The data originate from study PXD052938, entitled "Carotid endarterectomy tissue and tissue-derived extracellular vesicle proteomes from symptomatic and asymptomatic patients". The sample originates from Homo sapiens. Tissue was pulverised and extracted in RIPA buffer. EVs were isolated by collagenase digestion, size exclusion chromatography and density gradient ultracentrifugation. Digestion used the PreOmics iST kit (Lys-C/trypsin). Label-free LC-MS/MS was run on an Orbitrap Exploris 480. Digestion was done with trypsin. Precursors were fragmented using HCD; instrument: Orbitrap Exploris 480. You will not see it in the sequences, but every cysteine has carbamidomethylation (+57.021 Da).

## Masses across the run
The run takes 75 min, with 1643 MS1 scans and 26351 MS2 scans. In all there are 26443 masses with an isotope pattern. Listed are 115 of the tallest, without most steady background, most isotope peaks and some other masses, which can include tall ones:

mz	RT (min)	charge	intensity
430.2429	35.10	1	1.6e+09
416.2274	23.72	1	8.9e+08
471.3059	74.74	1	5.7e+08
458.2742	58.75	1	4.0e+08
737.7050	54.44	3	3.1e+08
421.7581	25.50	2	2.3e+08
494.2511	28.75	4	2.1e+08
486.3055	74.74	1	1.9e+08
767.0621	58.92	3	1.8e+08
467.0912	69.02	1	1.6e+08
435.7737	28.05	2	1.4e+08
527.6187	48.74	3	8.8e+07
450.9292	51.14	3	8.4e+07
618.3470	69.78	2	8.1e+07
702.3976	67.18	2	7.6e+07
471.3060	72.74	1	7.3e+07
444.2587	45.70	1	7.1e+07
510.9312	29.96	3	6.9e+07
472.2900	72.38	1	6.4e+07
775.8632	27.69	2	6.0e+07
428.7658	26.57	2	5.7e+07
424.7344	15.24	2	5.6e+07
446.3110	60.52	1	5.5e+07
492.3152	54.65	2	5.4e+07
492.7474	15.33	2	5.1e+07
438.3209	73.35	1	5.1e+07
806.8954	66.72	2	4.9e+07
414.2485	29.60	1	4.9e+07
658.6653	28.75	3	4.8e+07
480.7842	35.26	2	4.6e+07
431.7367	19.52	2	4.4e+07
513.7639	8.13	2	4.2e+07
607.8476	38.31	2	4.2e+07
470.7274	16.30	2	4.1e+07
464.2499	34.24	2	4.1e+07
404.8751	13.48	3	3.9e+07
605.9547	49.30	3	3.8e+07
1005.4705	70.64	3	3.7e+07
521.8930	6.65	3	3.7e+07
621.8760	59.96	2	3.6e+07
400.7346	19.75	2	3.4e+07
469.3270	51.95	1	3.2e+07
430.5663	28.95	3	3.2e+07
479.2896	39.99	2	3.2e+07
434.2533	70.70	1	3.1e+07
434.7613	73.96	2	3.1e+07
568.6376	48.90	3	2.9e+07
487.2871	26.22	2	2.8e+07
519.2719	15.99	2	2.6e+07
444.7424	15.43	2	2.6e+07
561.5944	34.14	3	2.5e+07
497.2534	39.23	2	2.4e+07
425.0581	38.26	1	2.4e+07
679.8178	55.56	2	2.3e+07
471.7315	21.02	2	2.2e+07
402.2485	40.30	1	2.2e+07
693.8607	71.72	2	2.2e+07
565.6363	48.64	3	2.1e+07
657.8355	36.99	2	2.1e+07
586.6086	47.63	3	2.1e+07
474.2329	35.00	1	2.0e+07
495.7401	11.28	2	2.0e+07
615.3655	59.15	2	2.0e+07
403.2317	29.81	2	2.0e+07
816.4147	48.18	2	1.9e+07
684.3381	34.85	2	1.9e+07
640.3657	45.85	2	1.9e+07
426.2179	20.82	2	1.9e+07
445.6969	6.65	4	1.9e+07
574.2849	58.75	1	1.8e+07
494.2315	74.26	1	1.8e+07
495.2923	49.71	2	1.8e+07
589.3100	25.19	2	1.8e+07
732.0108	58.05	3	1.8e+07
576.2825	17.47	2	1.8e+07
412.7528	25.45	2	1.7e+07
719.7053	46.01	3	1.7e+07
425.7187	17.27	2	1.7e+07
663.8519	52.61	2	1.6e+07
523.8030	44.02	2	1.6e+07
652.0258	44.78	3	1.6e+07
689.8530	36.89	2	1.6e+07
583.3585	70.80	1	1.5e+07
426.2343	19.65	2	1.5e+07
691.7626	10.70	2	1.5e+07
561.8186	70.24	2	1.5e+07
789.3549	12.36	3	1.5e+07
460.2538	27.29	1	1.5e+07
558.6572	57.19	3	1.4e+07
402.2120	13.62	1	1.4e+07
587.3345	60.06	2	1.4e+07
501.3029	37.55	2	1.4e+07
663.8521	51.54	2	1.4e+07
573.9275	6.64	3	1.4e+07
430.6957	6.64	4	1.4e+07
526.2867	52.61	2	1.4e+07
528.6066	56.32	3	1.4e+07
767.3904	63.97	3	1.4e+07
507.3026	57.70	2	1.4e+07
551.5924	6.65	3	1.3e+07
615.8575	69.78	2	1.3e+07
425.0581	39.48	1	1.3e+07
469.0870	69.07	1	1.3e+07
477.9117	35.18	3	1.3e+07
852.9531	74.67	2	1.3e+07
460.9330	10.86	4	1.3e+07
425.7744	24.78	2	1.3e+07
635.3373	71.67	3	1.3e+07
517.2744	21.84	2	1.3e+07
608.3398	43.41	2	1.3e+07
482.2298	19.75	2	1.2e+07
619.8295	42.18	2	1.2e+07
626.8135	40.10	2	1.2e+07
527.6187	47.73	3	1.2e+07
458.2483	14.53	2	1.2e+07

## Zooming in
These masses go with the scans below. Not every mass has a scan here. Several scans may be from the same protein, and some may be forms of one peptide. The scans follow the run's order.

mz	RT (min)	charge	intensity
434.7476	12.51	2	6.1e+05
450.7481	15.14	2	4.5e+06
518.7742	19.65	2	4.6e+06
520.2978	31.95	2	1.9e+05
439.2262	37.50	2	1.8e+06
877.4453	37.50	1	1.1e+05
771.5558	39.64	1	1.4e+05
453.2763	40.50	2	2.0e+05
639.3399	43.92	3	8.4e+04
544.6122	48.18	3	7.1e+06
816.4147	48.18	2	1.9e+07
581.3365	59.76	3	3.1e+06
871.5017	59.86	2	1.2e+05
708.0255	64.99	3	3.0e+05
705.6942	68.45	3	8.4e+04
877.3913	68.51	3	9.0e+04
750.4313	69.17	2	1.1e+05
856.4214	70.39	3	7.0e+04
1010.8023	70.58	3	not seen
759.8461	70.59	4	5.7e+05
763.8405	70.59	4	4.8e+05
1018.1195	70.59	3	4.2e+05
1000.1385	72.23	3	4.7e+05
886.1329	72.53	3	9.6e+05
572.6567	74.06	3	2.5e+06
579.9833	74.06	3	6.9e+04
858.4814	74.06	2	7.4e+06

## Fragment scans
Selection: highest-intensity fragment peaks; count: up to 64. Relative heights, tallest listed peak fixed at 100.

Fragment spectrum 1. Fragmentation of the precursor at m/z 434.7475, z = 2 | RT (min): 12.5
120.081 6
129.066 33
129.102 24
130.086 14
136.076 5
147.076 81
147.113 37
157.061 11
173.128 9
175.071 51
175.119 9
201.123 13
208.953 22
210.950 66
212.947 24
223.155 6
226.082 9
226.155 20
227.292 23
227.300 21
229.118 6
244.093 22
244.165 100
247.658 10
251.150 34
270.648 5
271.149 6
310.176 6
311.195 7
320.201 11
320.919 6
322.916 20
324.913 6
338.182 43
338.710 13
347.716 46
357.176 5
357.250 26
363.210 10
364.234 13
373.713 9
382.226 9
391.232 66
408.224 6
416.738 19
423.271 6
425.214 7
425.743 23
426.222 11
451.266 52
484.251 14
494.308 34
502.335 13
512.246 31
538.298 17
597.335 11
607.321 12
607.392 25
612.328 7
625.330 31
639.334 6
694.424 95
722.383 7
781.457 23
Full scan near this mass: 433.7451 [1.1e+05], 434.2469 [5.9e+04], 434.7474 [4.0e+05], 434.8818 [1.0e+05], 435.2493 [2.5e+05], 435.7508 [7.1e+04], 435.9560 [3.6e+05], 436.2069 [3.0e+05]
Interpreted peaks:
mz,ion
244.165,y2
694.424,y6
147.076,a2
391.232,y7 2+
451.266,internal-HLSL
175.071,b2
347.716,y6 2+
338.182,internal-SHL
147.113,y1
251.150,internal-HL
625.330,b6
512.246,b5
357.250,y3
129.102,y1-H2O
425.743,p-H2O 2+
781.457,y7
226.155,y2-H2O
484.251,a5
130.086,y1-NH3
338.710,y6-H2O 2+
201.123,internal-LS
607.321,b6-H2O
157.061,b2-H2O
597.335,a6
173.128,internal-LS-CO
382.226,y7-H2O 2+
425.214,b4
722.383,b7
223.155,internal-HL-CO
Shortlist: {"SSHLSLPK": "99%"}

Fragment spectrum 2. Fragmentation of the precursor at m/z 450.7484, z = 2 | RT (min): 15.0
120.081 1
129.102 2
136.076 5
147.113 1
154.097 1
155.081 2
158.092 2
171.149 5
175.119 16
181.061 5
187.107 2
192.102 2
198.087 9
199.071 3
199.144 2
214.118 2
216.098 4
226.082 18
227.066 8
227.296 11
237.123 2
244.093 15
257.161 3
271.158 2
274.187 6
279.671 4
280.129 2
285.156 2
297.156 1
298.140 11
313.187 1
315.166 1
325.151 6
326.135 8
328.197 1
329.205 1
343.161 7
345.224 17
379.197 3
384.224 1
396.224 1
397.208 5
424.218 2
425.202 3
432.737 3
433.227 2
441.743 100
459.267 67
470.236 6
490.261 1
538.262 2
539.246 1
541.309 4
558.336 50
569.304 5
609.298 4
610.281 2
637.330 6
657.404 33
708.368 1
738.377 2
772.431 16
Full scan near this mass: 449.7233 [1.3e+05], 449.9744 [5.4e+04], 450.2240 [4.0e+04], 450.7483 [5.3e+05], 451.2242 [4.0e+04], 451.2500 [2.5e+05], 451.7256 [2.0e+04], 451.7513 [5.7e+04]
Interpreted peaks:
mz,ion
441.743,p-H2O 2+
459.267,y4
558.336,y5
657.404,y6
226.082,b2-H2O
345.224,y3
772.431,y7
175.119,y1
244.093,b2
326.135,b3-NH3
227.066,b2-NH3
343.161,b3
325.151,b3-H2O
274.187,y2
171.149,internal-VV-CO
216.098,a2
609.298,b6-H2O
541.309,y5-NH3
279.671,y5 2+
425.202,b4-NH3
257.161,y2-NH3
610.281,b6-NH3
214.118,internal-VN
271.158,y5-NH3 2+
424.218,b4-H2O
285.156,internal-VNA
538.262,b5-H2O
158.092,y1-NH3
199.144,internal-VV
313.187,internal-VVN
329.205,y6 2+
328.197,y3-NH3
708.368,b7-H2O
539.246,b5-NH3
315.166,a3
384.224,internal-VVNA
Shortlist: {"QDVVNAVR": "99%"}

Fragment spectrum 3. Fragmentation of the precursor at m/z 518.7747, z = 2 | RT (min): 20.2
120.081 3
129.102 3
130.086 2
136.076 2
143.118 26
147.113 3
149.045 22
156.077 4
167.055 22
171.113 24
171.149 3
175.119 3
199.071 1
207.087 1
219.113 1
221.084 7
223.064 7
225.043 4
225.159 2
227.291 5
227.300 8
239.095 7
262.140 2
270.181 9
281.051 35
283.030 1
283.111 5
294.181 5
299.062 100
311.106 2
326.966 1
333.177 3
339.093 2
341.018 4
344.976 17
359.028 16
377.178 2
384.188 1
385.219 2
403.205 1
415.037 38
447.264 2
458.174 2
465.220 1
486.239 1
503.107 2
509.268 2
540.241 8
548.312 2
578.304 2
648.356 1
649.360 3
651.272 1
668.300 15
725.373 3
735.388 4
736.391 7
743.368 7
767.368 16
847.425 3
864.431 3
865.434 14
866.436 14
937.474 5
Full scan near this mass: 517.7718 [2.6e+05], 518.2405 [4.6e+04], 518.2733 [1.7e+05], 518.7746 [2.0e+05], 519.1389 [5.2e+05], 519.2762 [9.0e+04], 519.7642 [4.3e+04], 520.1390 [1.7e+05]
Interpreted peaks:
mz,ion
143.118,a2
171.113,b2
767.368,y6
668.300,y5
866.436,y7
270.181,b3
540.241,y4
937.474,y8
175.119,y1
377.178,y3
136.076,imm Y
384.188,y6 2+
651.272,y5-NH3
Shortlist: {"VAVVQYSDR": "99%"}
Apparently also in the isolation window: GLESTTLADK (2+, m/z 517.77): y1 147.113, y2 262.140, y3 333.177, y6 648.356, y7 735.388, y8 864.431

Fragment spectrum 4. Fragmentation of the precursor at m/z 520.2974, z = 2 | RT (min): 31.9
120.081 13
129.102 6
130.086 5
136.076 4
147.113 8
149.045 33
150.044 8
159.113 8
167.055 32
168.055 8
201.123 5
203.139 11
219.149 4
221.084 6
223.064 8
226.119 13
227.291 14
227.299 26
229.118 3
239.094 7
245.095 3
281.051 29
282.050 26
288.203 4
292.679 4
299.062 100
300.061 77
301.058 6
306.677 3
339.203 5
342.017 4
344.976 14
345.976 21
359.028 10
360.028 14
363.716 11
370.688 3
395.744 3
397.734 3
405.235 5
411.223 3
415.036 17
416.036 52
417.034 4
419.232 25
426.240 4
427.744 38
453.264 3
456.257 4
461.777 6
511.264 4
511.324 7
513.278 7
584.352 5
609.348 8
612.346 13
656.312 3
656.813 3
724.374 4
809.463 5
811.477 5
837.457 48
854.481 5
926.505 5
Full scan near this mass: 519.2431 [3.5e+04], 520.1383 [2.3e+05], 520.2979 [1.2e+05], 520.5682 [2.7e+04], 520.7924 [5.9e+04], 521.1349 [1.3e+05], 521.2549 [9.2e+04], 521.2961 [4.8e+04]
Interpreted peaks:
mz,ion
837.457,b7
419.232,b7 2+
612.346,b5
203.139,y2
513.278,b4
809.463,a7
811.477,y7
584.352,a5
926.505,y8
201.123,a2
397.734,y7-NH3 2+
411.223,y4-NH3
306.677,b5 2+
229.118,b2
Shortlist: {"LDQRVPQIA": "98%"}

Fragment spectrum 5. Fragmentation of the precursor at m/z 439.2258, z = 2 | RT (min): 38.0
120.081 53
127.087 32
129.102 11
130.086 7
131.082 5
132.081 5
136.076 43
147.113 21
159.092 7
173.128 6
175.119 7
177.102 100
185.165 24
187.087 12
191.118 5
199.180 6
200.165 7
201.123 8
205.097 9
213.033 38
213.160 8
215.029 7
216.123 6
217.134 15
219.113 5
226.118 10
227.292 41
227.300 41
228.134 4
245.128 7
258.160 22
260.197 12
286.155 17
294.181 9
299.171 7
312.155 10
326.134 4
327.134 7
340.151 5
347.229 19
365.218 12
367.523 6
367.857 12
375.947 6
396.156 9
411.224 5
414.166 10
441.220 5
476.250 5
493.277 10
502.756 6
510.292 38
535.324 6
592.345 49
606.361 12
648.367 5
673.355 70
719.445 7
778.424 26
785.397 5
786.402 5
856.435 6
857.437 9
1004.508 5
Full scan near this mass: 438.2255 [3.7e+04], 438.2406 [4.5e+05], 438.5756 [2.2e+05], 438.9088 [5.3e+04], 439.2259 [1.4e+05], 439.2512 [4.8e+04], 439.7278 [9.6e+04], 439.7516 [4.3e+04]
Interpreted peaks:
mz,ion
177.102,a2
673.355,y5
120.081,imm F
136.076,imm Y
510.292,y4
147.113,y1
347.229,y3
187.087,b2-H2O
260.197,y2
129.102,y1-H2O
414.166,internal-YYS
396.156,internal-YYS-H2O
205.097,b2
130.086,y1-NH3
Shortlist: {"GFYYSLK": "99%"}

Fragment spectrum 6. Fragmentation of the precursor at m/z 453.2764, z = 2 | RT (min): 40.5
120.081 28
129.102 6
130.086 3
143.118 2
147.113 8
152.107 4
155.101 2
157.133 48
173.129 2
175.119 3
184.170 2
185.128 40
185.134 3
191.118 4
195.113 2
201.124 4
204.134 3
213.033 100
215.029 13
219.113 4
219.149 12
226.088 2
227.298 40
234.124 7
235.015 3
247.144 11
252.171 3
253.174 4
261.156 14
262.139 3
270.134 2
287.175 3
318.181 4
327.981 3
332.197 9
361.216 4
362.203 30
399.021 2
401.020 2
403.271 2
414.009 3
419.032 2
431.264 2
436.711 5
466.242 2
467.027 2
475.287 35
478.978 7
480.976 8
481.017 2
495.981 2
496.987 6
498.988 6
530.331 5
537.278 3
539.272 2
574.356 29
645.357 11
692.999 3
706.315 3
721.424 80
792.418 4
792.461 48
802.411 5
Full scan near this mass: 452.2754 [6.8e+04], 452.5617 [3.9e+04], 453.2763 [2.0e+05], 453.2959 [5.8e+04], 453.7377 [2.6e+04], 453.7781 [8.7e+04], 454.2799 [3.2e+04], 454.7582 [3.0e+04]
Interpreted peaks:
mz,ion
721.424,y7
157.133,a2
792.461,y8
185.128,b2
475.287,y5
362.203,y4
574.356,y6
120.081,imm F
261.156,y3
219.149,internal-FV-CO
247.144,internal-FV
332.197,b3
147.113,y1
129.102,y1-H2O
318.181,internal-AFV
191.118,internal-AF-CO
219.113,internal-AF
361.216,y7 2+
204.134,y2
130.086,y1-NH3
431.264,b4
403.271,a4
Shortlist: {"IAFVITGGK": "99%"}

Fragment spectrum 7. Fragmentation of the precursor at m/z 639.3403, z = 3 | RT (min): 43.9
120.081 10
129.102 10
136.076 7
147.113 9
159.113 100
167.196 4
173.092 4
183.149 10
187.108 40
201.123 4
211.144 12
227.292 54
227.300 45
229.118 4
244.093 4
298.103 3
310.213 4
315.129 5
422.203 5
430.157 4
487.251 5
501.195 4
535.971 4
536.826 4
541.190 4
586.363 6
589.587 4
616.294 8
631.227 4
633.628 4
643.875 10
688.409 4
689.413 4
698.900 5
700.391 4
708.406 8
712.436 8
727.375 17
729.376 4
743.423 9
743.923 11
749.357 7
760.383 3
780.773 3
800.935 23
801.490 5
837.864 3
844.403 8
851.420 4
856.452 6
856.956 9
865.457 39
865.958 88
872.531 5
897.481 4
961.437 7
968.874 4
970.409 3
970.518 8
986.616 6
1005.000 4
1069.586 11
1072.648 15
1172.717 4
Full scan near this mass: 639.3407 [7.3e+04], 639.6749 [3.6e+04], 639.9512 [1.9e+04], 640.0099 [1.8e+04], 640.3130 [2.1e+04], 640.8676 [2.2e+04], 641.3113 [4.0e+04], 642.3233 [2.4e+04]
Interpreted peaks:
mz,ion
159.113,a2
187.108,b2
865.457,y16 2+
800.935,y15 2+
1072.648,y10
743.923,y14 2+ M+1
643.875,y12 2+
129.102,y1-H2O
856.956,y16-H2O 2+ M+1
743.423,y14 2+
147.113,y1
856.452,y16-H2O 2+
586.363,y11 2+
315.129,internal-DAQ
698.900,y13-H2O 2+
801.490,y7
872.531,y8
688.409,y6
536.826,y10 2+
430.157,internal-DAQD
Shortlist: {"SVEDAQDVSLALTQRGVK": "99%"}
Apparently also in the isolation window: GPHVDVSGPDIDIEGPEGK (3+, m/z 639.98): y5 487.251, y6 616.294, y7 729.376, b8 749.357, y8 844.403, b10 961.437

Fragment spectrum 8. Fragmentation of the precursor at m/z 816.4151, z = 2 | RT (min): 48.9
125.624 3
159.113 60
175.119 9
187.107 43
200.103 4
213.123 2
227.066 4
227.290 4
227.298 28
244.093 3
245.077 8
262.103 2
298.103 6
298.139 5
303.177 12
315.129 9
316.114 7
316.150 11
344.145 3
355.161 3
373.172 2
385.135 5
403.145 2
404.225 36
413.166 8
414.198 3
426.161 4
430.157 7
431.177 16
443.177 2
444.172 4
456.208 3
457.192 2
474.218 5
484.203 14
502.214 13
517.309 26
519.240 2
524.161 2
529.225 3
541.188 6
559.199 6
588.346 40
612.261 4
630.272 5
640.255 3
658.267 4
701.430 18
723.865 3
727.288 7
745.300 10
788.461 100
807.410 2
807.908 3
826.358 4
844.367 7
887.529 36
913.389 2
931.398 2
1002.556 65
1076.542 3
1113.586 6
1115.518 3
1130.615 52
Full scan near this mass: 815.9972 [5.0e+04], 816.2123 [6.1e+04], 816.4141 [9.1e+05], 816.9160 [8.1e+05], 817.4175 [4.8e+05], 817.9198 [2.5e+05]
Against scan 7, this peptide measures about 284.18 Da lighter. Recurring here: that scan's b2. Moved by the same mass: that scan's y6 to 404.225 (y3 here), y7 to 517.309 (y4 here), y8 to 588.346 (y5 here), y10 to 788.461 (y7 here).
Interpreted peaks:
mz,ion
788.461,y7
1002.556,y9
159.113,a2
1130.615,y10
187.107,b2
588.346,y5
887.529,y8
404.225,y3
517.309,y4
701.430,y6
431.177,b4
484.203,b5-H2O
502.214,b5
303.177,y2
316.150,b3
745.300,b7
175.119,y1
315.129,internal-DAQ
245.077,internal-ED
413.166,b4-H2O
727.288,b7-H2O
316.114,internal-EDA
844.367,b8
430.157,internal-DAQD
298.103,internal-EDA-H2O
1113.586,y10-NH3
630.272,b6
298.139,b3-H2O
474.218,a5
200.103,internal-AQ
612.261,b6-H2O
444.172,internal-EDAQ
826.358,b8-H2O
227.066,internal-ED-H2O
344.145,internal-VED
244.093,internal-QD
807.908,p-NH3 2+
414.198,internal-AQDV
1115.518,b11
807.410,p-H2O 2+
931.398,b9
913.389,b9-H2O
Shortlist: {"SVEDAQDVSLALTQR": "99%"}

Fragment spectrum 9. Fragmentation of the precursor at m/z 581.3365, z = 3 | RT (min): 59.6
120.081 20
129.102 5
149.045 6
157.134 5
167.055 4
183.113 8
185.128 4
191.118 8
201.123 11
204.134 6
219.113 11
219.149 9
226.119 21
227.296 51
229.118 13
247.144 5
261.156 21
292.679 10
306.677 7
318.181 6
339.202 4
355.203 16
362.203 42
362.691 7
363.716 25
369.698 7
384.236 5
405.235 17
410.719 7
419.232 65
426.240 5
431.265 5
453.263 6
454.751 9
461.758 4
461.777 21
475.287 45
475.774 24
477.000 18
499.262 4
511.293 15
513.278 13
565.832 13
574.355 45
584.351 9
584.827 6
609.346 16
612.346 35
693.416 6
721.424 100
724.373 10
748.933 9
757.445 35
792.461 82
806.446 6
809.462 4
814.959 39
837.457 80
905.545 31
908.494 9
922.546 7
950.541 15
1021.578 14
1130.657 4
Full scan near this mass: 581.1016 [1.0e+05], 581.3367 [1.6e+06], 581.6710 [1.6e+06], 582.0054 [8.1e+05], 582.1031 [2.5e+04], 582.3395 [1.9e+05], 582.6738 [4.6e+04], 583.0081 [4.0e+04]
Compared with scan 4, this peptide measures about 702.41 Da heavier. Recurring here: that scan's b2, b4, b5, b5 2+, b7 and b7 2+. Moved by the same mass: that scan's y2 to 905.545 (y9 here).
Interpreted peaks:
mz,ion
721.424,y7
792.461,y8
837.457,b7
419.232,b7 2+
574.355,y6
475.287,y5
362.203,y4
814.959,y15 2+
757.445,y14 2+
612.346,b5
905.545,y9
475.774,b8 2+
261.156,y3
226.119,internal-PQ
120.081,imm F
355.203,b6 2+
950.541,b8
511.293,b9 2+
1021.578,b9
229.118,b2
565.832,y11 2+
513.278,b4
201.123,a2
219.113,internal-AF
748.933,y14-NH3 2+
219.149,internal-FV-CO
584.351,a5
191.118,internal-AF-CO
410.719,b7-NH3 2+
306.677,b5 2+
922.546,a8
318.181,internal-AFV
584.827,b10 2+
806.446,y15-NH3 2+
204.134,y2
693.416,y13 2+
431.265,internal-IAFV
247.144,internal-FV
384.236,internal-QRV
157.134,internal-IA-CO
129.102,y1-H2O
339.202,internal-PQI
809.462,a7
1130.657,y11
499.262,internal-DQRV
185.128,internal-IA
Shortlist: {"LDQRVPQIAFVITGGK": "99%"}

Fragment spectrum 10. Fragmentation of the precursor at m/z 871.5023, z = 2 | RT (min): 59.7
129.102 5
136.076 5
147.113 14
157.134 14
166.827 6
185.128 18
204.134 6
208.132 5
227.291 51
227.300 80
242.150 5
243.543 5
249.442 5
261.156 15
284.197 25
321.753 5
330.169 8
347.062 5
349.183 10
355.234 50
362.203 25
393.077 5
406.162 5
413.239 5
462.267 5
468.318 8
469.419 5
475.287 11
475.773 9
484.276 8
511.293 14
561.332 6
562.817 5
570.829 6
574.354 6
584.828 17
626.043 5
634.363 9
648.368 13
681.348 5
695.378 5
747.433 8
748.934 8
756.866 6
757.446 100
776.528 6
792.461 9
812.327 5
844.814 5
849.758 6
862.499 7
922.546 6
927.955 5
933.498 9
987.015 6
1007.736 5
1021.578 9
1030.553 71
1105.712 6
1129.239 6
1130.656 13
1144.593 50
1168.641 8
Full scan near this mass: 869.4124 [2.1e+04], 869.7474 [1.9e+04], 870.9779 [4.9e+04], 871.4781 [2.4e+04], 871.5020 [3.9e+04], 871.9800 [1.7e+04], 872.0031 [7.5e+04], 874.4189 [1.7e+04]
Same neutral mass as scan 9, at another charge and at about the same time. Shared peaks include that scan's y2, y3, y4, y5, y6, y8, y11 and y14 2+.
Interpreted peaks:
mz,ion
757.446,y14 2+
362.203,y4
584.828,b10 2+
261.156,y3
147.113,y1
511.293,b9 2+
1130.656,y11
475.287,y5
792.461,y8
475.773,b8 2+
1021.578,b9
634.363,b11 2+
748.934,y14-NH3 2+
1168.641,b10
862.499,p-H2O 2+
204.134,y2
574.354,y6
129.102,y1-H2O
Shortlist: {"LDQRVPQIAFVITGGK": "99%"}
Apparently also in the isolation window: AIVAIENPADVSVISSR (2+, m/z 870.98): b2 185.128, b3 284.197, y3 349.183, b4 355.234, y4 462.267, b5 468.318, y5 561.332, y6 648.368, y7 747.433, y9 933.498, y10 1030.553, y11 1144.593

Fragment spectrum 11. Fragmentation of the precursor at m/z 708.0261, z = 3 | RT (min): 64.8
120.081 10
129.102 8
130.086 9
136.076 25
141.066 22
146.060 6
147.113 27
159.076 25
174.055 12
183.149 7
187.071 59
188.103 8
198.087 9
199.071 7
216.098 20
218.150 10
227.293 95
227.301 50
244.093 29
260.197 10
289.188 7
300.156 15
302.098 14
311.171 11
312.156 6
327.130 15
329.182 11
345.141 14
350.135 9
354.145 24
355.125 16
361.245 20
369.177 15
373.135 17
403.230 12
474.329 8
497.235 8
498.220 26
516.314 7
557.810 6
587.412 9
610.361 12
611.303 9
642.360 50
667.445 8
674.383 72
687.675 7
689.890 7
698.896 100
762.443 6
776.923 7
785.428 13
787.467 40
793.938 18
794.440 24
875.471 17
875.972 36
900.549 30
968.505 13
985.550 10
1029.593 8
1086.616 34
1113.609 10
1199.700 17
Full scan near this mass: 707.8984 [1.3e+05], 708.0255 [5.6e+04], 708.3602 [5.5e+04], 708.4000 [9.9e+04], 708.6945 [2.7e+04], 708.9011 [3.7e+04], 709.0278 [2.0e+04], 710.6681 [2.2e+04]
Interpreted peaks:
mz,ion
698.896,y12 2+
187.071,b2
642.360,y11 2+
244.093,b3
147.113,y1
136.076,imm Y
159.076,a2
354.145,internal-YW[+3.9949]
794.440,y13 2+ M+1
361.245,y3
216.098,a3
793.938,y13 2+
875.471,y14 2+
373.135,b4
355.125,b4-H2O
345.141,a4
302.098,internal-DGE
785.428,y13-NH3 2+
968.505,y16 2+
610.361,y11-CH4SO 2+
260.197,y2
1113.609,y9
985.550,y8
350.135,internal-GEY
587.412,y5
130.086,y1-NH3
474.329,y4
129.102,y1-H2O
Shortlist: {"ADGEYW[+3.9949]LGLQNM[+15.9949]HLLTLK": "90%"}

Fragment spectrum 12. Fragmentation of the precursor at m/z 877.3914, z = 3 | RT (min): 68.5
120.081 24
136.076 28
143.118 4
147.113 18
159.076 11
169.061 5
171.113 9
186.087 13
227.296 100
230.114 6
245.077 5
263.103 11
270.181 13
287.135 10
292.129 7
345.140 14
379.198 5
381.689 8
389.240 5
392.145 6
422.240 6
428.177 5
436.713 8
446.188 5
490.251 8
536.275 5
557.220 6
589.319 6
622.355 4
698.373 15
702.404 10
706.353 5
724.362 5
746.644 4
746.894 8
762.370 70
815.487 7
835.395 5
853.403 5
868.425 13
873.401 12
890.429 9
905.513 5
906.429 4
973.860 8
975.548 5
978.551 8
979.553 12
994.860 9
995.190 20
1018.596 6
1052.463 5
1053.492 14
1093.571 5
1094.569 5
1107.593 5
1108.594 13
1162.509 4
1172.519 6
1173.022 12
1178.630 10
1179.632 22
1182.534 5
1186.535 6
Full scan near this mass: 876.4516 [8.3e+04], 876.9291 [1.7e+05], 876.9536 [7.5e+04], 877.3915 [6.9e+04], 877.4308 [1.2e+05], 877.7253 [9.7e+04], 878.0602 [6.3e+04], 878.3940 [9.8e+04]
Interpreted peaks:
mz,ion
762.370,y6
136.076,imm Y
120.081,imm F
147.113,y1
698.373,y6-CH4SO
1053.492,y8
186.087,b2
1173.022,y20 2+ M+1
873.401,y7-NH3
287.135,b3
890.429,y7
436.713,y7-H2O 2+
381.689,y6 2+
1172.519,y20 2+
392.145,internal-FDE
1186.535,b12
724.362,b8
706.353,b8-H2O
536.275,y4
835.395,b9-H2O
389.240,y3
1182.534,y9
853.403,b9
169.061,b2-NH3
906.429,b10-H2O
Shortlist: {"ANTPSGPVEAFDFDEYQPEM[+15.9949]LEK": "98%"}

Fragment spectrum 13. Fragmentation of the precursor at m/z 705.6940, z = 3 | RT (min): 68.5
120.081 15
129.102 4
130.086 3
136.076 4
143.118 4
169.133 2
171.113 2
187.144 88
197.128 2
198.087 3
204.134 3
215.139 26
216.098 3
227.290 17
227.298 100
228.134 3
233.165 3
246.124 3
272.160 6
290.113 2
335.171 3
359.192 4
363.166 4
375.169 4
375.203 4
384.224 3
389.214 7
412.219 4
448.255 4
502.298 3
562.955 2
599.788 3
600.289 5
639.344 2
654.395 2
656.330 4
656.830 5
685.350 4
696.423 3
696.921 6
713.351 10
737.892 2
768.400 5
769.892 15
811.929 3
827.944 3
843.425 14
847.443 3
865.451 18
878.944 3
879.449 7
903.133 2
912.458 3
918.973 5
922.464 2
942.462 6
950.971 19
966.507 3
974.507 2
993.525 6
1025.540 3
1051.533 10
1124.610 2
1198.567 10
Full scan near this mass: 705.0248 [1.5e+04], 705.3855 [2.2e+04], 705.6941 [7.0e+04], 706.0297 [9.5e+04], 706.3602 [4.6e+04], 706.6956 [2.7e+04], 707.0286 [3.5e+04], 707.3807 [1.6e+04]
Interpreted peaks:
mz,ion
187.144,a2
215.139,b2
950.971,y17 2+
865.451,y8
120.081,imm F
769.892,y13 2+
843.425,y14 2+
713.351,y12 2+
1198.567,y10
1051.533,y9
389.214,y4
272.160,b3
942.462,y17-NH3 2+
918.973,y17-CH4SO 2+
768.400,y7
656.830,y11 2+ M+1
412.219,b5-H2O
375.169,internal-NIM[+15.9949]
359.192,b4
375.203,internal-FLN
656.330,y11 2+
143.118,internal-LG-CO
363.166,internal-GSAF
129.102,y1-H2O
502.298,y5
198.087,internal-GSA-H2O
204.134,y2
847.443,y8-H2O
878.944,y15 2+
599.788,y10 2+
228.134,internal-LN
130.086,y1-NH3
216.098,internal-GSA
922.464,y16 2+
171.113,internal-LG
197.128,b2-H2O
737.892,y13-CH4SO 2+
Shortlist: {"TLGSAFLNIM[+15.9949]WPHEIANGK": "99%"}

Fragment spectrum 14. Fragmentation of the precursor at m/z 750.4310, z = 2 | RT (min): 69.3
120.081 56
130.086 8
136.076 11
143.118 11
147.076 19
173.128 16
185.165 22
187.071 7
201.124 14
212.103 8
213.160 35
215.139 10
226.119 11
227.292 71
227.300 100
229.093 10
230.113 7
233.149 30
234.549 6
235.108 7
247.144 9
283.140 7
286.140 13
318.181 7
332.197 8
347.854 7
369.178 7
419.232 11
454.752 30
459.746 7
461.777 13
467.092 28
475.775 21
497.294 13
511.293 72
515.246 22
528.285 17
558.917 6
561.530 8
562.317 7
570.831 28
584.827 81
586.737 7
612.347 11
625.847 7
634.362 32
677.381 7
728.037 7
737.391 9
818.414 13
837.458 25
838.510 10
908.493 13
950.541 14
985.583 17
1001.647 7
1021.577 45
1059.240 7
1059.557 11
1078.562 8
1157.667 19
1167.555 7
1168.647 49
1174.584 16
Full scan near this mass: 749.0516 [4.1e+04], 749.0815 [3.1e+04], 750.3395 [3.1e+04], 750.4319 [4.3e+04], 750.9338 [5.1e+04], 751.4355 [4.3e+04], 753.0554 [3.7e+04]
Against scan 9, this peptide measures about 242.14 Da lighter. Recurring here: scan 9's b5, b7, b7 2+, b8, b8 2+, b9, b9 2+ and b10 2+. Moved by the same mass: that scan's y5 to 233.149 (y2 here).
Interpreted peaks:
mz,ion
584.827,b10 2+
511.293,b9 2+
120.081,imm F
1168.647,b10
1021.577,b9
634.362,b11 2+
233.149,y2
837.458,b7
475.775,b8 2+
950.541,b8
201.124,a2
419.232,b7 2+
612.347,b5
215.139,y2-H2O
332.197,internal-IAF
318.181,internal-AFV
625.847,b11-NH3 2+
Shortlist: {"LDQRVPQIAFVIT": "99%"}

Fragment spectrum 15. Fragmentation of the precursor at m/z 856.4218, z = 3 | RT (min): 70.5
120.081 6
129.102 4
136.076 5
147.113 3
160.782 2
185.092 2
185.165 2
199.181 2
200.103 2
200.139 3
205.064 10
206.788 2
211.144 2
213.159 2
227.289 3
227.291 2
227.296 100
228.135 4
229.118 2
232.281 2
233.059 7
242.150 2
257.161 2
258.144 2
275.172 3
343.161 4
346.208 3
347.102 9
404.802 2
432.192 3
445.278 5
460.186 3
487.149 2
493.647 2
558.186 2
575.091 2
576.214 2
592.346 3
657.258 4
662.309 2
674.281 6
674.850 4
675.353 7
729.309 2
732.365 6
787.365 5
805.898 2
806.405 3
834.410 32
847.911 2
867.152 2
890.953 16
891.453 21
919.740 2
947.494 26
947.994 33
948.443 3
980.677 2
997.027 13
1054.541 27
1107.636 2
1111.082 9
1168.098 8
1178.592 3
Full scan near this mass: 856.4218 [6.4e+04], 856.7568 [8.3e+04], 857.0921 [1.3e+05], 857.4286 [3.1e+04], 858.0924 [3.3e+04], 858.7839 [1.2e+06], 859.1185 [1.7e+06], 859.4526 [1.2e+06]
Interpreted peaks:
mz,ion
947.994,y17 2+ M+1
834.410,y15 2+
1054.541,y19 2+
947.494,y17 2+
891.453,y16 2+ M+1
890.953,y16 2+
997.027,y18 2+
347.102,b3
1111.082,y20 2+
675.353,y12 2+ M+1
732.365,y13 2+
674.281,b6
120.081,imm F
787.365,b7
445.278,y4
674.850,y12 2+
129.102,y1-H2O
657.258,b6-NH3
275.172,y2
806.405,y14 2+ M+1
460.186,b4
592.346,y5
432.192,a4
346.208,y3
147.113,y1
805.898,y14 2+
257.161,y2-H2O
558.186,b5-NH3
185.165,internal-VI-CO
200.103,internal-AQ
213.159,internal-VI
229.118,internal-N[+0.9840]L
258.144,y2-NH3
Shortlist: {"ACN[+0.9840]LDVILGFDGSRDQNVFVAQK": "25%", "something else": "75%"}

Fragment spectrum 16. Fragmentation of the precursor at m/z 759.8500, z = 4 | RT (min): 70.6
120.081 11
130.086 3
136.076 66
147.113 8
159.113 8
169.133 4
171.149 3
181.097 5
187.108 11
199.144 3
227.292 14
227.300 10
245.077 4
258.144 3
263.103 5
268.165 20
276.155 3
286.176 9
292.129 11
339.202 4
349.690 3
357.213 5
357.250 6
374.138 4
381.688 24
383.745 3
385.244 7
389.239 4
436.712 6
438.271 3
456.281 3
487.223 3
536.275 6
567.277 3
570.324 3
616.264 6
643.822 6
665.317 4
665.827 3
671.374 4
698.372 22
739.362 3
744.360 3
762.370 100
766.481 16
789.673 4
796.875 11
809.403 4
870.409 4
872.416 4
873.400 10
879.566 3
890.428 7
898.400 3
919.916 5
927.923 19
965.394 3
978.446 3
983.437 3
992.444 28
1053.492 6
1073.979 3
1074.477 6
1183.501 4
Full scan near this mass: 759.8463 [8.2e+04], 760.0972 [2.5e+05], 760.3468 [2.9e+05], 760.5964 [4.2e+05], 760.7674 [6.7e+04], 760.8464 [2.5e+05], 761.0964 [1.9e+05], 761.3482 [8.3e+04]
Relative to scan 12, this peptide measures about 406.22 Da heavier. Shared peaks include scan 12's y1, y3, y4, y6, y6 2+, y7 and y8.
Interpreted peaks:
mz,ion
762.370,y6
136.076,imm Y
381.688,y6 2+
698.372,y6-CH4SO
268.165,b3-H2O
120.081,imm F
292.129,internal-YQ
187.108,b2
873.400,y7-NH3
286.176,b3
159.113,a2
147.113,y1
890.428,y7
385.244,b4
357.250,a4
436.712,y7-H2O 2+
1053.492,y8
616.264,internal-PEM[+15.9949]LE
536.275,y4
263.103,internal-FD
357.213,internal-SVVA
374.138,internal-PEM[+15.9949]
1183.501,y20 2+
872.416,y7-H2O
665.317,y5
671.374,b7
245.077,internal-DE
389.239,y3
744.360,y6-H2O
171.149,internal-VV-CO
570.324,b6
438.271,b5-H2O
456.281,b5
276.155,y2
258.144,y2-H2O
130.086,y1-NH3
199.144,internal-VV
487.223,internal-PEM[+15.9949]L
349.690,y6-CH4SO 2+
Shortlist: {"VSVVANTPSGPVEAFDFDEYQPEM[+15.9949]LEK and a sodium ion in place of a proton (+21.982 Da), position not fixed by the fragments": "90%"}

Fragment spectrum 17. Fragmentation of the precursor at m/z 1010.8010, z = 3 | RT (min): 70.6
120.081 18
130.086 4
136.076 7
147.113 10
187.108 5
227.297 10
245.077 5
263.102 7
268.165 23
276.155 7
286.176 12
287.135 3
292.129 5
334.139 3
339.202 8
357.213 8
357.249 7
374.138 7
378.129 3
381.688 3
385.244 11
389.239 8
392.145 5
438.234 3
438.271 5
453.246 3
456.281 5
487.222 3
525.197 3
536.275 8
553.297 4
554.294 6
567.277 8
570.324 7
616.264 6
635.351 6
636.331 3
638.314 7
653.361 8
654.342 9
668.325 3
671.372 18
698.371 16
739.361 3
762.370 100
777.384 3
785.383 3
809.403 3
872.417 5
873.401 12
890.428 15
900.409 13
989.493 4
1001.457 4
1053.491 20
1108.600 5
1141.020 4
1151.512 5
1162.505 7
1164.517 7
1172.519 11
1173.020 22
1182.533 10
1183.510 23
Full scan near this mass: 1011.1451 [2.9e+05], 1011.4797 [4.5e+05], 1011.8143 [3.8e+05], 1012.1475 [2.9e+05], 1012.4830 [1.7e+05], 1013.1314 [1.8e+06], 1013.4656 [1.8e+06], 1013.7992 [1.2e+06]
Interpreted peaks:
mz,ion
762.370,y6
268.165,b3-H2O
1053.491,y8
120.081,imm F
671.372,b7
698.371,y6-CH4SO
890.428,y7
873.401,y7-NH3
286.176,b3
385.244,b4
1182.533,y9
147.113,y1
654.342,b7-NH3
389.239,y3
536.275,y4
653.361,b7-H2O
357.213,internal-SVVA
136.076,imm Y
357.249,a4
374.138,internal-PEM[+15.9949]
1164.517,y9-H2O
263.102,internal-FD
570.324,b6
276.155,y2
616.264,internal-PEM[+15.9949]LE
456.281,b5
245.077,internal-DE
872.417,y7-H2O
292.129,internal-YQ
438.271,b5-H2O
187.108,b2
392.145,internal-FDE
130.086,y1-NH3
989.493,y8-CH4SO
553.297,b6-NH3
378.129,internal-DFD
487.222,internal-PEM[+15.9949]L
525.197,internal-FDFD
334.139,internal-AFD
287.135,internal-ANT
381.688,y6 2+
Shortlist: {"VSVVANTPSGP[+15.9949]VEAFDFDEYQPEM[+15.9949]LEK": "25%", "VSVVANTP[+15.9949]SGPVEAFDFDEYQPEM[+15.9949]LEK": "25%", "something else": "50%"}
Same sequence; the site is what is uncertain.

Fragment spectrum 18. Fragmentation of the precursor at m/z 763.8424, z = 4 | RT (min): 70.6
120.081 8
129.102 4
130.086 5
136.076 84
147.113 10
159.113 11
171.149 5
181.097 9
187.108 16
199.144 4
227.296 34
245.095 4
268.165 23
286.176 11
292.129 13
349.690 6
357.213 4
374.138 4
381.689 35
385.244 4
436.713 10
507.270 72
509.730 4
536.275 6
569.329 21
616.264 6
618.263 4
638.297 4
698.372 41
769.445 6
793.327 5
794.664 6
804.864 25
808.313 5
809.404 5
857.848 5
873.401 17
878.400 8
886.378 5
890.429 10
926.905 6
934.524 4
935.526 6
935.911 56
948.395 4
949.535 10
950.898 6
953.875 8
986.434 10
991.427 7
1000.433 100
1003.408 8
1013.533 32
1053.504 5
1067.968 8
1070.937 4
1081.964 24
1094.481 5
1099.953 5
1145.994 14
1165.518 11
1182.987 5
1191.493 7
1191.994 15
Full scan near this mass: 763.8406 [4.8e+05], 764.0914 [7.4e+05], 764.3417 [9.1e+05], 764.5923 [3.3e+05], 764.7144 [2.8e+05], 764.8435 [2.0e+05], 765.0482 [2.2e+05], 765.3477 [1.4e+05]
Interpreted peaks:
mz,ion
136.076,imm Y
698.372,y6-CH4SO
381.689,y6 2+
268.165,b3-H2O
873.401,y7-NH3
187.108,b2
1191.994,y20 2+ M+1
159.113,a2
286.176,b3
1165.518,y9-NH3
147.113,y1
436.713,y7-H2O 2+
890.429,y7
120.081,imm F
1191.493,y20 2+
349.690,y6-CH4SO 2+
536.275,y4
616.264,internal-PEM[+15.9949]LE
130.086,y1-NH3
1182.987,y20-NH3 2+
374.138,internal-PEM[+15.9949]
357.213,internal-SVVA
129.102,y1-H2O
1070.937,y17 2+
385.244,b4
Shortlist: {"VSVVANTPSGPVEAFDFDEYQPEM[+15.9949]LEK + a potassium ion in place of a proton (+37.956 Da) (site open)": "40%", "something else": "60%"}

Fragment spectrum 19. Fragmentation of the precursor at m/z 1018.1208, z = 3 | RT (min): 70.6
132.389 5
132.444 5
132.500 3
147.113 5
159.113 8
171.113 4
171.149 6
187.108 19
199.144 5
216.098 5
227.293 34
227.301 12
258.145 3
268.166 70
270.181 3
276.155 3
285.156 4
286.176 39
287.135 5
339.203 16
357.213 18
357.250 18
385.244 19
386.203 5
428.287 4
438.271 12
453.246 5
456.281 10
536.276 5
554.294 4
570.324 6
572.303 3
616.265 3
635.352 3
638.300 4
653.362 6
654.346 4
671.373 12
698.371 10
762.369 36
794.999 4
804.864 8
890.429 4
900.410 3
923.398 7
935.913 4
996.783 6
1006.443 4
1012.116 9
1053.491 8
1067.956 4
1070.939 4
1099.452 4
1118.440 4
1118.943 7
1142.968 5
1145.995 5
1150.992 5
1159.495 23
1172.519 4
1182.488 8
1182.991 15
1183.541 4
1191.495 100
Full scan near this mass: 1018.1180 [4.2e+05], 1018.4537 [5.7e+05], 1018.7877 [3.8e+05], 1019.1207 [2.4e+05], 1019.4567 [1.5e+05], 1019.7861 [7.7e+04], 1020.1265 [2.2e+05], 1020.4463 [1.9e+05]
Compared with scan 16, the neutral mass is about 15.97 Da heavier. Recurring here: that scan's b6, b7, y1, y2, y4, y6, y7 and y8. Moved by the same mass, divided by the ion's charge: that scan's y20 2+ to 1191.495.
Interpreted peaks:
mz,ion
1191.495,y20 2+
268.166,b3-H2O
286.176,b3
762.369,y6
1159.495,y20-CH4SO 2+
187.108,b2
385.244,b4
357.213,internal-SVVA
357.250,a4
1182.991,y20-NH3 2+
671.373,b7
438.271,b5-H2O
456.281,b5
698.371,y6-CH4SO
1012.116,p-H2O 3+
1053.491,y8
159.113,a2
1182.488,y20-H2O 2+
653.362,b7-H2O
171.149,internal-VV-CO
570.324,b6
996.783,p-CH4SO 3+
386.203,internal-VANT
199.144,internal-VV
1142.968,y19 2+
147.113,y1
536.276,y4
216.098,internal-NT
287.135,internal-ANT
285.156,internal-VAN
890.429,y7
171.113,internal-VA
1099.452,y18 2+
654.346,b7-NH3
428.287,a5
1070.939,y17 2+
276.155,y2
616.265,internal-PEM[+15.9949]LE
270.181,internal-VVA
258.145,y2-H2O
Shortlist: {"VSVVANTPSGPVEAFDFDEYQPEM[+15.9949]LEK with a potassium ion in place of a proton (+37.956 Da); the site is not settled": "90%"}

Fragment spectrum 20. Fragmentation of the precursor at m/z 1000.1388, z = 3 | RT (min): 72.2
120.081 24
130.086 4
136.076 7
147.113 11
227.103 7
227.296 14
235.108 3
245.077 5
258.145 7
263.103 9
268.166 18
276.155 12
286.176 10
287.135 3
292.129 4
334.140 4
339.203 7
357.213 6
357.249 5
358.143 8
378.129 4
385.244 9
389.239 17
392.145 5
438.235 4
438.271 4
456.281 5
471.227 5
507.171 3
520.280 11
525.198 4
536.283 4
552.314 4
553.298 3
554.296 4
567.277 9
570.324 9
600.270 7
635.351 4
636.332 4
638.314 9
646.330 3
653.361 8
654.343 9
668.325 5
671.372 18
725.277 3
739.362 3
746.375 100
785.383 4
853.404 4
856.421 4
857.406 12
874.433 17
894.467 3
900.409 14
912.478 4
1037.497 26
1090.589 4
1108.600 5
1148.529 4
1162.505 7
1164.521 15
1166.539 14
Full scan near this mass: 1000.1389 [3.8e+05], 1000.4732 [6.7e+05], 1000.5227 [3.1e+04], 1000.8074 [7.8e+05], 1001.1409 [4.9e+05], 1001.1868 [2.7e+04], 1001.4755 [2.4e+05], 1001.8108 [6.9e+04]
Compared with scan 16, the neutral mass is about 37.98 Da lighter. Recurring here: scan 16's b3, b4, b5, b6, b7, y1, y2 and y3. Shifted by that mass, divided by the ion's charge: scan 16's y20 2+ to 1164.521.
Interpreted peaks:
mz,ion
746.375,y6
1037.497,y8
120.081,imm F
671.372,b7
268.166,b3-H2O
874.433,y7
389.239,y3
1164.521,y20 2+
1166.539,y9
276.155,y2
857.406,y7-NH3
147.113,y1
520.280,y4
286.176,b3
263.103,internal-FD
567.277,internal-PSGPVE
385.244,b4
654.343,b7-NH3
570.324,b6
653.361,b7-H2O
358.143,internal-PEM
227.103,internal-PE
136.076,imm Y
600.270,internal-PEMLE
258.145,y2-H2O
357.213,internal-SVVA
1108.600,b12
357.249,a4
245.077,internal-DE
392.145,internal-FDE
471.227,internal-PEML
456.281,b5
438.271,b5-H2O
438.235,internal-PSGPV
292.129,internal-YQ
130.086,y1-NH3
334.140,internal-AFD
378.129,internal-DFD
912.478,b10
552.314,b6-H2O
856.421,y7-H2O
1148.529,y9-H2O
1090.589,b12-H2O
525.198,internal-FDFD
507.171,internal-DFDE
553.298,b6-NH3
287.135,internal-ANT
894.467,b10-H2O
235.108,internal-FD-CO
Shortlist: {"VSVVANTPSGPVEAFDFDEYQPEMLEK": "99%"}

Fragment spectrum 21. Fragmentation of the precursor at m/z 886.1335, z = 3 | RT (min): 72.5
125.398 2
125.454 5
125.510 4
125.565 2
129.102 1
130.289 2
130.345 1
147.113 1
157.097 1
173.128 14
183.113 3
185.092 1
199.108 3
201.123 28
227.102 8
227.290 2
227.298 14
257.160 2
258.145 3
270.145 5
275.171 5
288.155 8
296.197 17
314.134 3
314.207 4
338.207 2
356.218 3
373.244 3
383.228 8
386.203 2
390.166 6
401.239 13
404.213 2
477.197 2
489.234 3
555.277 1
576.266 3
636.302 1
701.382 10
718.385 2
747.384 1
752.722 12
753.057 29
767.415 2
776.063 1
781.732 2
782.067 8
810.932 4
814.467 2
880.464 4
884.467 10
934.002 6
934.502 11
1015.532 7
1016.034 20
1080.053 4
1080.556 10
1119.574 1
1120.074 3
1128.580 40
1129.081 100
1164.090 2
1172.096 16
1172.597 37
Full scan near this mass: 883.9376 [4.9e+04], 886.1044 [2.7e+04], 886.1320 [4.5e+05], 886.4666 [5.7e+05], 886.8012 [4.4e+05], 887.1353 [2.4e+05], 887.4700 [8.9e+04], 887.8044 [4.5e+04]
Interpreted peaks:
mz,ion
1129.081,y19 2+ M+1
1128.580,y19 2+
1172.597,y20 2+ M+1
201.123,b2
296.197,b3-H2O
1172.096,y20 2+
173.128,a2
401.239,b4
934.502,y16 2+ M+1
884.467,y15 2+
701.382,y6
1080.556,y18 2+ M+1
288.155,internal-SLS
383.228,b4-H2O
1015.532,y17 2+
934.002,y16 2+
390.166,internal-PEY
275.171,y2
270.145,internal-SLS-H2O
810.932,y14 2+
314.207,b3
880.464,p-NH3 3+
1080.053,y18 2+
489.234,internal-PEYV
183.113,b2-H2O
258.145,y2-NH3
1120.074,y19-NH3 2+
373.244,a4
314.134,internal-SPE
257.160,y2-H2O
767.415,y13 2+
404.213,y3
781.732,y20 3+
386.203,y3-H2O
477.197,internal-SPEY
814.467,y7
636.302,internal-PEYVF
1119.574,y19-H2O 2+
147.113,y1
129.102,y1-H2O
555.277,internal-PSLEQ
Shortlist: {"ISLSPEYVFSVSTFRELPSLEQK": "99%"}

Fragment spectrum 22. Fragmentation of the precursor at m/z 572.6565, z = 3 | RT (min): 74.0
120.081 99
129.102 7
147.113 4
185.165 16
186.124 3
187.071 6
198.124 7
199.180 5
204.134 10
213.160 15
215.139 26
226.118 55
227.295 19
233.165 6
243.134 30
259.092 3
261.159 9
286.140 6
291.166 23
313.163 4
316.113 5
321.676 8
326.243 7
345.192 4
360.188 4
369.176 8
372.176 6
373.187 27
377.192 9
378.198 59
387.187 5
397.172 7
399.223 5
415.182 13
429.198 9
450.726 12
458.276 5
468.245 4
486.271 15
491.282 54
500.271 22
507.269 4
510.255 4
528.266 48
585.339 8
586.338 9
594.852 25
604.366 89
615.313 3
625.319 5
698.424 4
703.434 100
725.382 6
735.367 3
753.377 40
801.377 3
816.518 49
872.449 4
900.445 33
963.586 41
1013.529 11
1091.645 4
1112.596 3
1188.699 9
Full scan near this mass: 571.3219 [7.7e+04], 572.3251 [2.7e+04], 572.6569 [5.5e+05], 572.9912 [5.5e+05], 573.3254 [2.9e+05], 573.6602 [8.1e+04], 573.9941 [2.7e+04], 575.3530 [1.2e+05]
Interpreted peaks:
mz,ion
703.434,y7
120.081,imm F
604.366,y6
378.198,y4
226.118,internal-PQ
491.282,y5
816.518,y8
528.266,b5
963.586,y9
753.377,b7
900.445,b8
243.134,b2
373.187,internal-PQF
215.139,a2
594.852,y11 2+
291.166,y3
500.271,a5
185.165,internal-LV-CO
486.271,internal-PQFL
213.160,internal-LV
415.182,internal-EEGV
1013.529,b9
204.134,y2
429.198,b4
586.338,y11-NH3 2+
1188.699,y11
261.159,internal-FL
585.339,internal-PQFLV
326.243,internal-LVL
129.102,y1-H2O
198.124,internal-PQ-CO
286.140,internal-EGV
187.071,internal-EG
372.176,b3
725.382,a7
233.165,internal-FL-CO
316.113,internal-EEG
625.319,b6
698.424,internal-PQFLVL
510.255,b5-H2O
147.113,y1
1091.645,y10
360.188,y4-H2O
872.449,a8
259.092,internal-EE
1112.596,b10
735.367,b7-H2O
186.124,y2-H2O
Shortlist: {"IEEGVPQFLVLISSGK": "99%"}

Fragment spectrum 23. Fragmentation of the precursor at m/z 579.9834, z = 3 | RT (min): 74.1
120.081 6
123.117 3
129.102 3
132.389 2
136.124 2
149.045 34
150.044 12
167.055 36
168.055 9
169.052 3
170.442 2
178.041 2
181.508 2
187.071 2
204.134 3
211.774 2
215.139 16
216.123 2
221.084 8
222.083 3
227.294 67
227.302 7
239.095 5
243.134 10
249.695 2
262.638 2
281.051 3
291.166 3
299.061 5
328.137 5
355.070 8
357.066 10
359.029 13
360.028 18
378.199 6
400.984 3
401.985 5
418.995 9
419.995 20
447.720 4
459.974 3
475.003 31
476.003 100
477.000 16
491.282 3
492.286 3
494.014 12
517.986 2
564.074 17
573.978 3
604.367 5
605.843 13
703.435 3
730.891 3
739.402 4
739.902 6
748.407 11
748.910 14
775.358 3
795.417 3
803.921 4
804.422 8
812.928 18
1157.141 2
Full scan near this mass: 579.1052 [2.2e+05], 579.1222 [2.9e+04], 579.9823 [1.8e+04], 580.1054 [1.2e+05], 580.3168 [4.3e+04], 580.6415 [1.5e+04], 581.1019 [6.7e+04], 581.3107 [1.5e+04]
Relative to scan 22, this peptide measures about 21.98 Da heavier. Recurring here: that scan's b2, y2, y3, y4, y5, y6 and y7. Shifted by that mass: scan 22's b7 to 775.358.
Interpreted peaks:
mz,ion
812.928,y15 2+
215.139,a2
748.910,y14 2+ M+1
748.407,y14 2+
243.134,b2
804.422,y15-NH3 2+
378.199,y4
739.902,y14-NH3 2+
120.081,imm F
604.367,y6
803.921,y15-H2O 2+
739.402,y14-H2O 2+
703.435,y7
573.978,p-H2O 3+
775.358,b7
129.102,y1-H2O
291.166,y3
204.134,y2
491.282,y5
Shortlist: {"IEEGVPQFLVLISSGK + a sodium ion in place of a proton (+21.982 Da) (site open)": "90%"}

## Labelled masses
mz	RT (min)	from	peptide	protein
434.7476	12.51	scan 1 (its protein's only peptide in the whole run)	SSHLSLPK	ARHGAP8 (rests on one peptide)
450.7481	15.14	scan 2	QDVVNAVR	COL6A3
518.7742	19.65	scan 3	VAVVQYSDR	COL6A3
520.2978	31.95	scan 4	LDQRVPQIA	COL6A3
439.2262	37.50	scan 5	GFYYSLK	MFAP4
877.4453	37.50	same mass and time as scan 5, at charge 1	GFYYSLK	MFAP4
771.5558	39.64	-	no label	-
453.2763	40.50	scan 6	IAFVITGGK	COL6A3
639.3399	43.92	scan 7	SVEDAQDVSLALTQRGVK	COL6A3
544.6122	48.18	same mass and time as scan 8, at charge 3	SVEDAQDVSLALTQR	COL6A3
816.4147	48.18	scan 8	SVEDAQDVSLALTQR	COL6A3
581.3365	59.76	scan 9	LDQRVPQIAFVITGGK	COL6A3
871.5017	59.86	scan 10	LDQRVPQIAFVITGGK	COL6A3
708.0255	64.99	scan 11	ADGEYW[+3.9949]LGLQNM[+15.9949]HLLTLK	MFAP4
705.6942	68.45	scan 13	TLGSAFLNIM[+15.9949]WPHEIANGK	ITGA7
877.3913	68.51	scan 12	ANTPSGPVEAFDFDEYQPEM[+15.9949]LEK	COL6A3
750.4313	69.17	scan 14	LDQRVPQIAFVIT	COL6A3
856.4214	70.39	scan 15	ACN[+0.9840]LDVILGFDGSRDQNVFVAQK (only a guess)	COL6A3, if the peptide is right
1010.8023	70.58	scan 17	VSVVANTPSGP[+15.9949]VEAFDFDEYQPEM[+15.9949]LEK (only a guess)	COL6A3, if the peptide is right
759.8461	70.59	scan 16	VSVVANTPSGPVEAFDFDEYQPEM[+15.9949]LEK and a sodium ion in place of a proton (+21.982 Da), position not fixed by the fragments	COL6A3
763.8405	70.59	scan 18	VSVVANTPSGPVEAFDFDEYQPEM[+15.9949]LEK + a potassium ion in place of a proton (+37.956 Da) (site open) (only a guess)	COL6A3, if the peptide is right
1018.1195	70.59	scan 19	VSVVANTPSGPVEAFDFDEYQPEM[+15.9949]LEK plus a potassium ion in place of a proton (+37.956 Da), site not determined	COL6A3
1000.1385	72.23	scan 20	VSVVANTPSGPVEAFDFDEYQPEMLEK	COL6A3
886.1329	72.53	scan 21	ISLSPEYVFSVSTFRELPSLEQK	COL6A3
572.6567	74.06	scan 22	IEEGVPQFLVLISSGK	COL6A3
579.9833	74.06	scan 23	IEEGVPQFLVLISSGK plus a sodium ion in place of a proton (+21.982 Da), site not determined	COL6A3
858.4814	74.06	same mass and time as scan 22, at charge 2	IEEGVPQFLVLISSGK	COL6A3

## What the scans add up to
- Scans 2, 3, 4, 6, 7, 8, 9, 10, 12, 14, 16, 19, 20, 21, 22 and 23: 12 peptides of Collagen alpha-3(VI) chain (COL6A3, P12111). These scans cover residues 1067-1075, 1089-1096, 1332-1347, 1381-1403, 1739-1772 and 1887-1913 of its 3177 residues. Scans 15, 17 and 18 may belong here too.
- Scans 5 and 11: 2 peptides of Microfibril-associated glycoprotein 4 (MFAP4, P55083). These scans cover residues 106-123 and 240-246 of its 255 residues.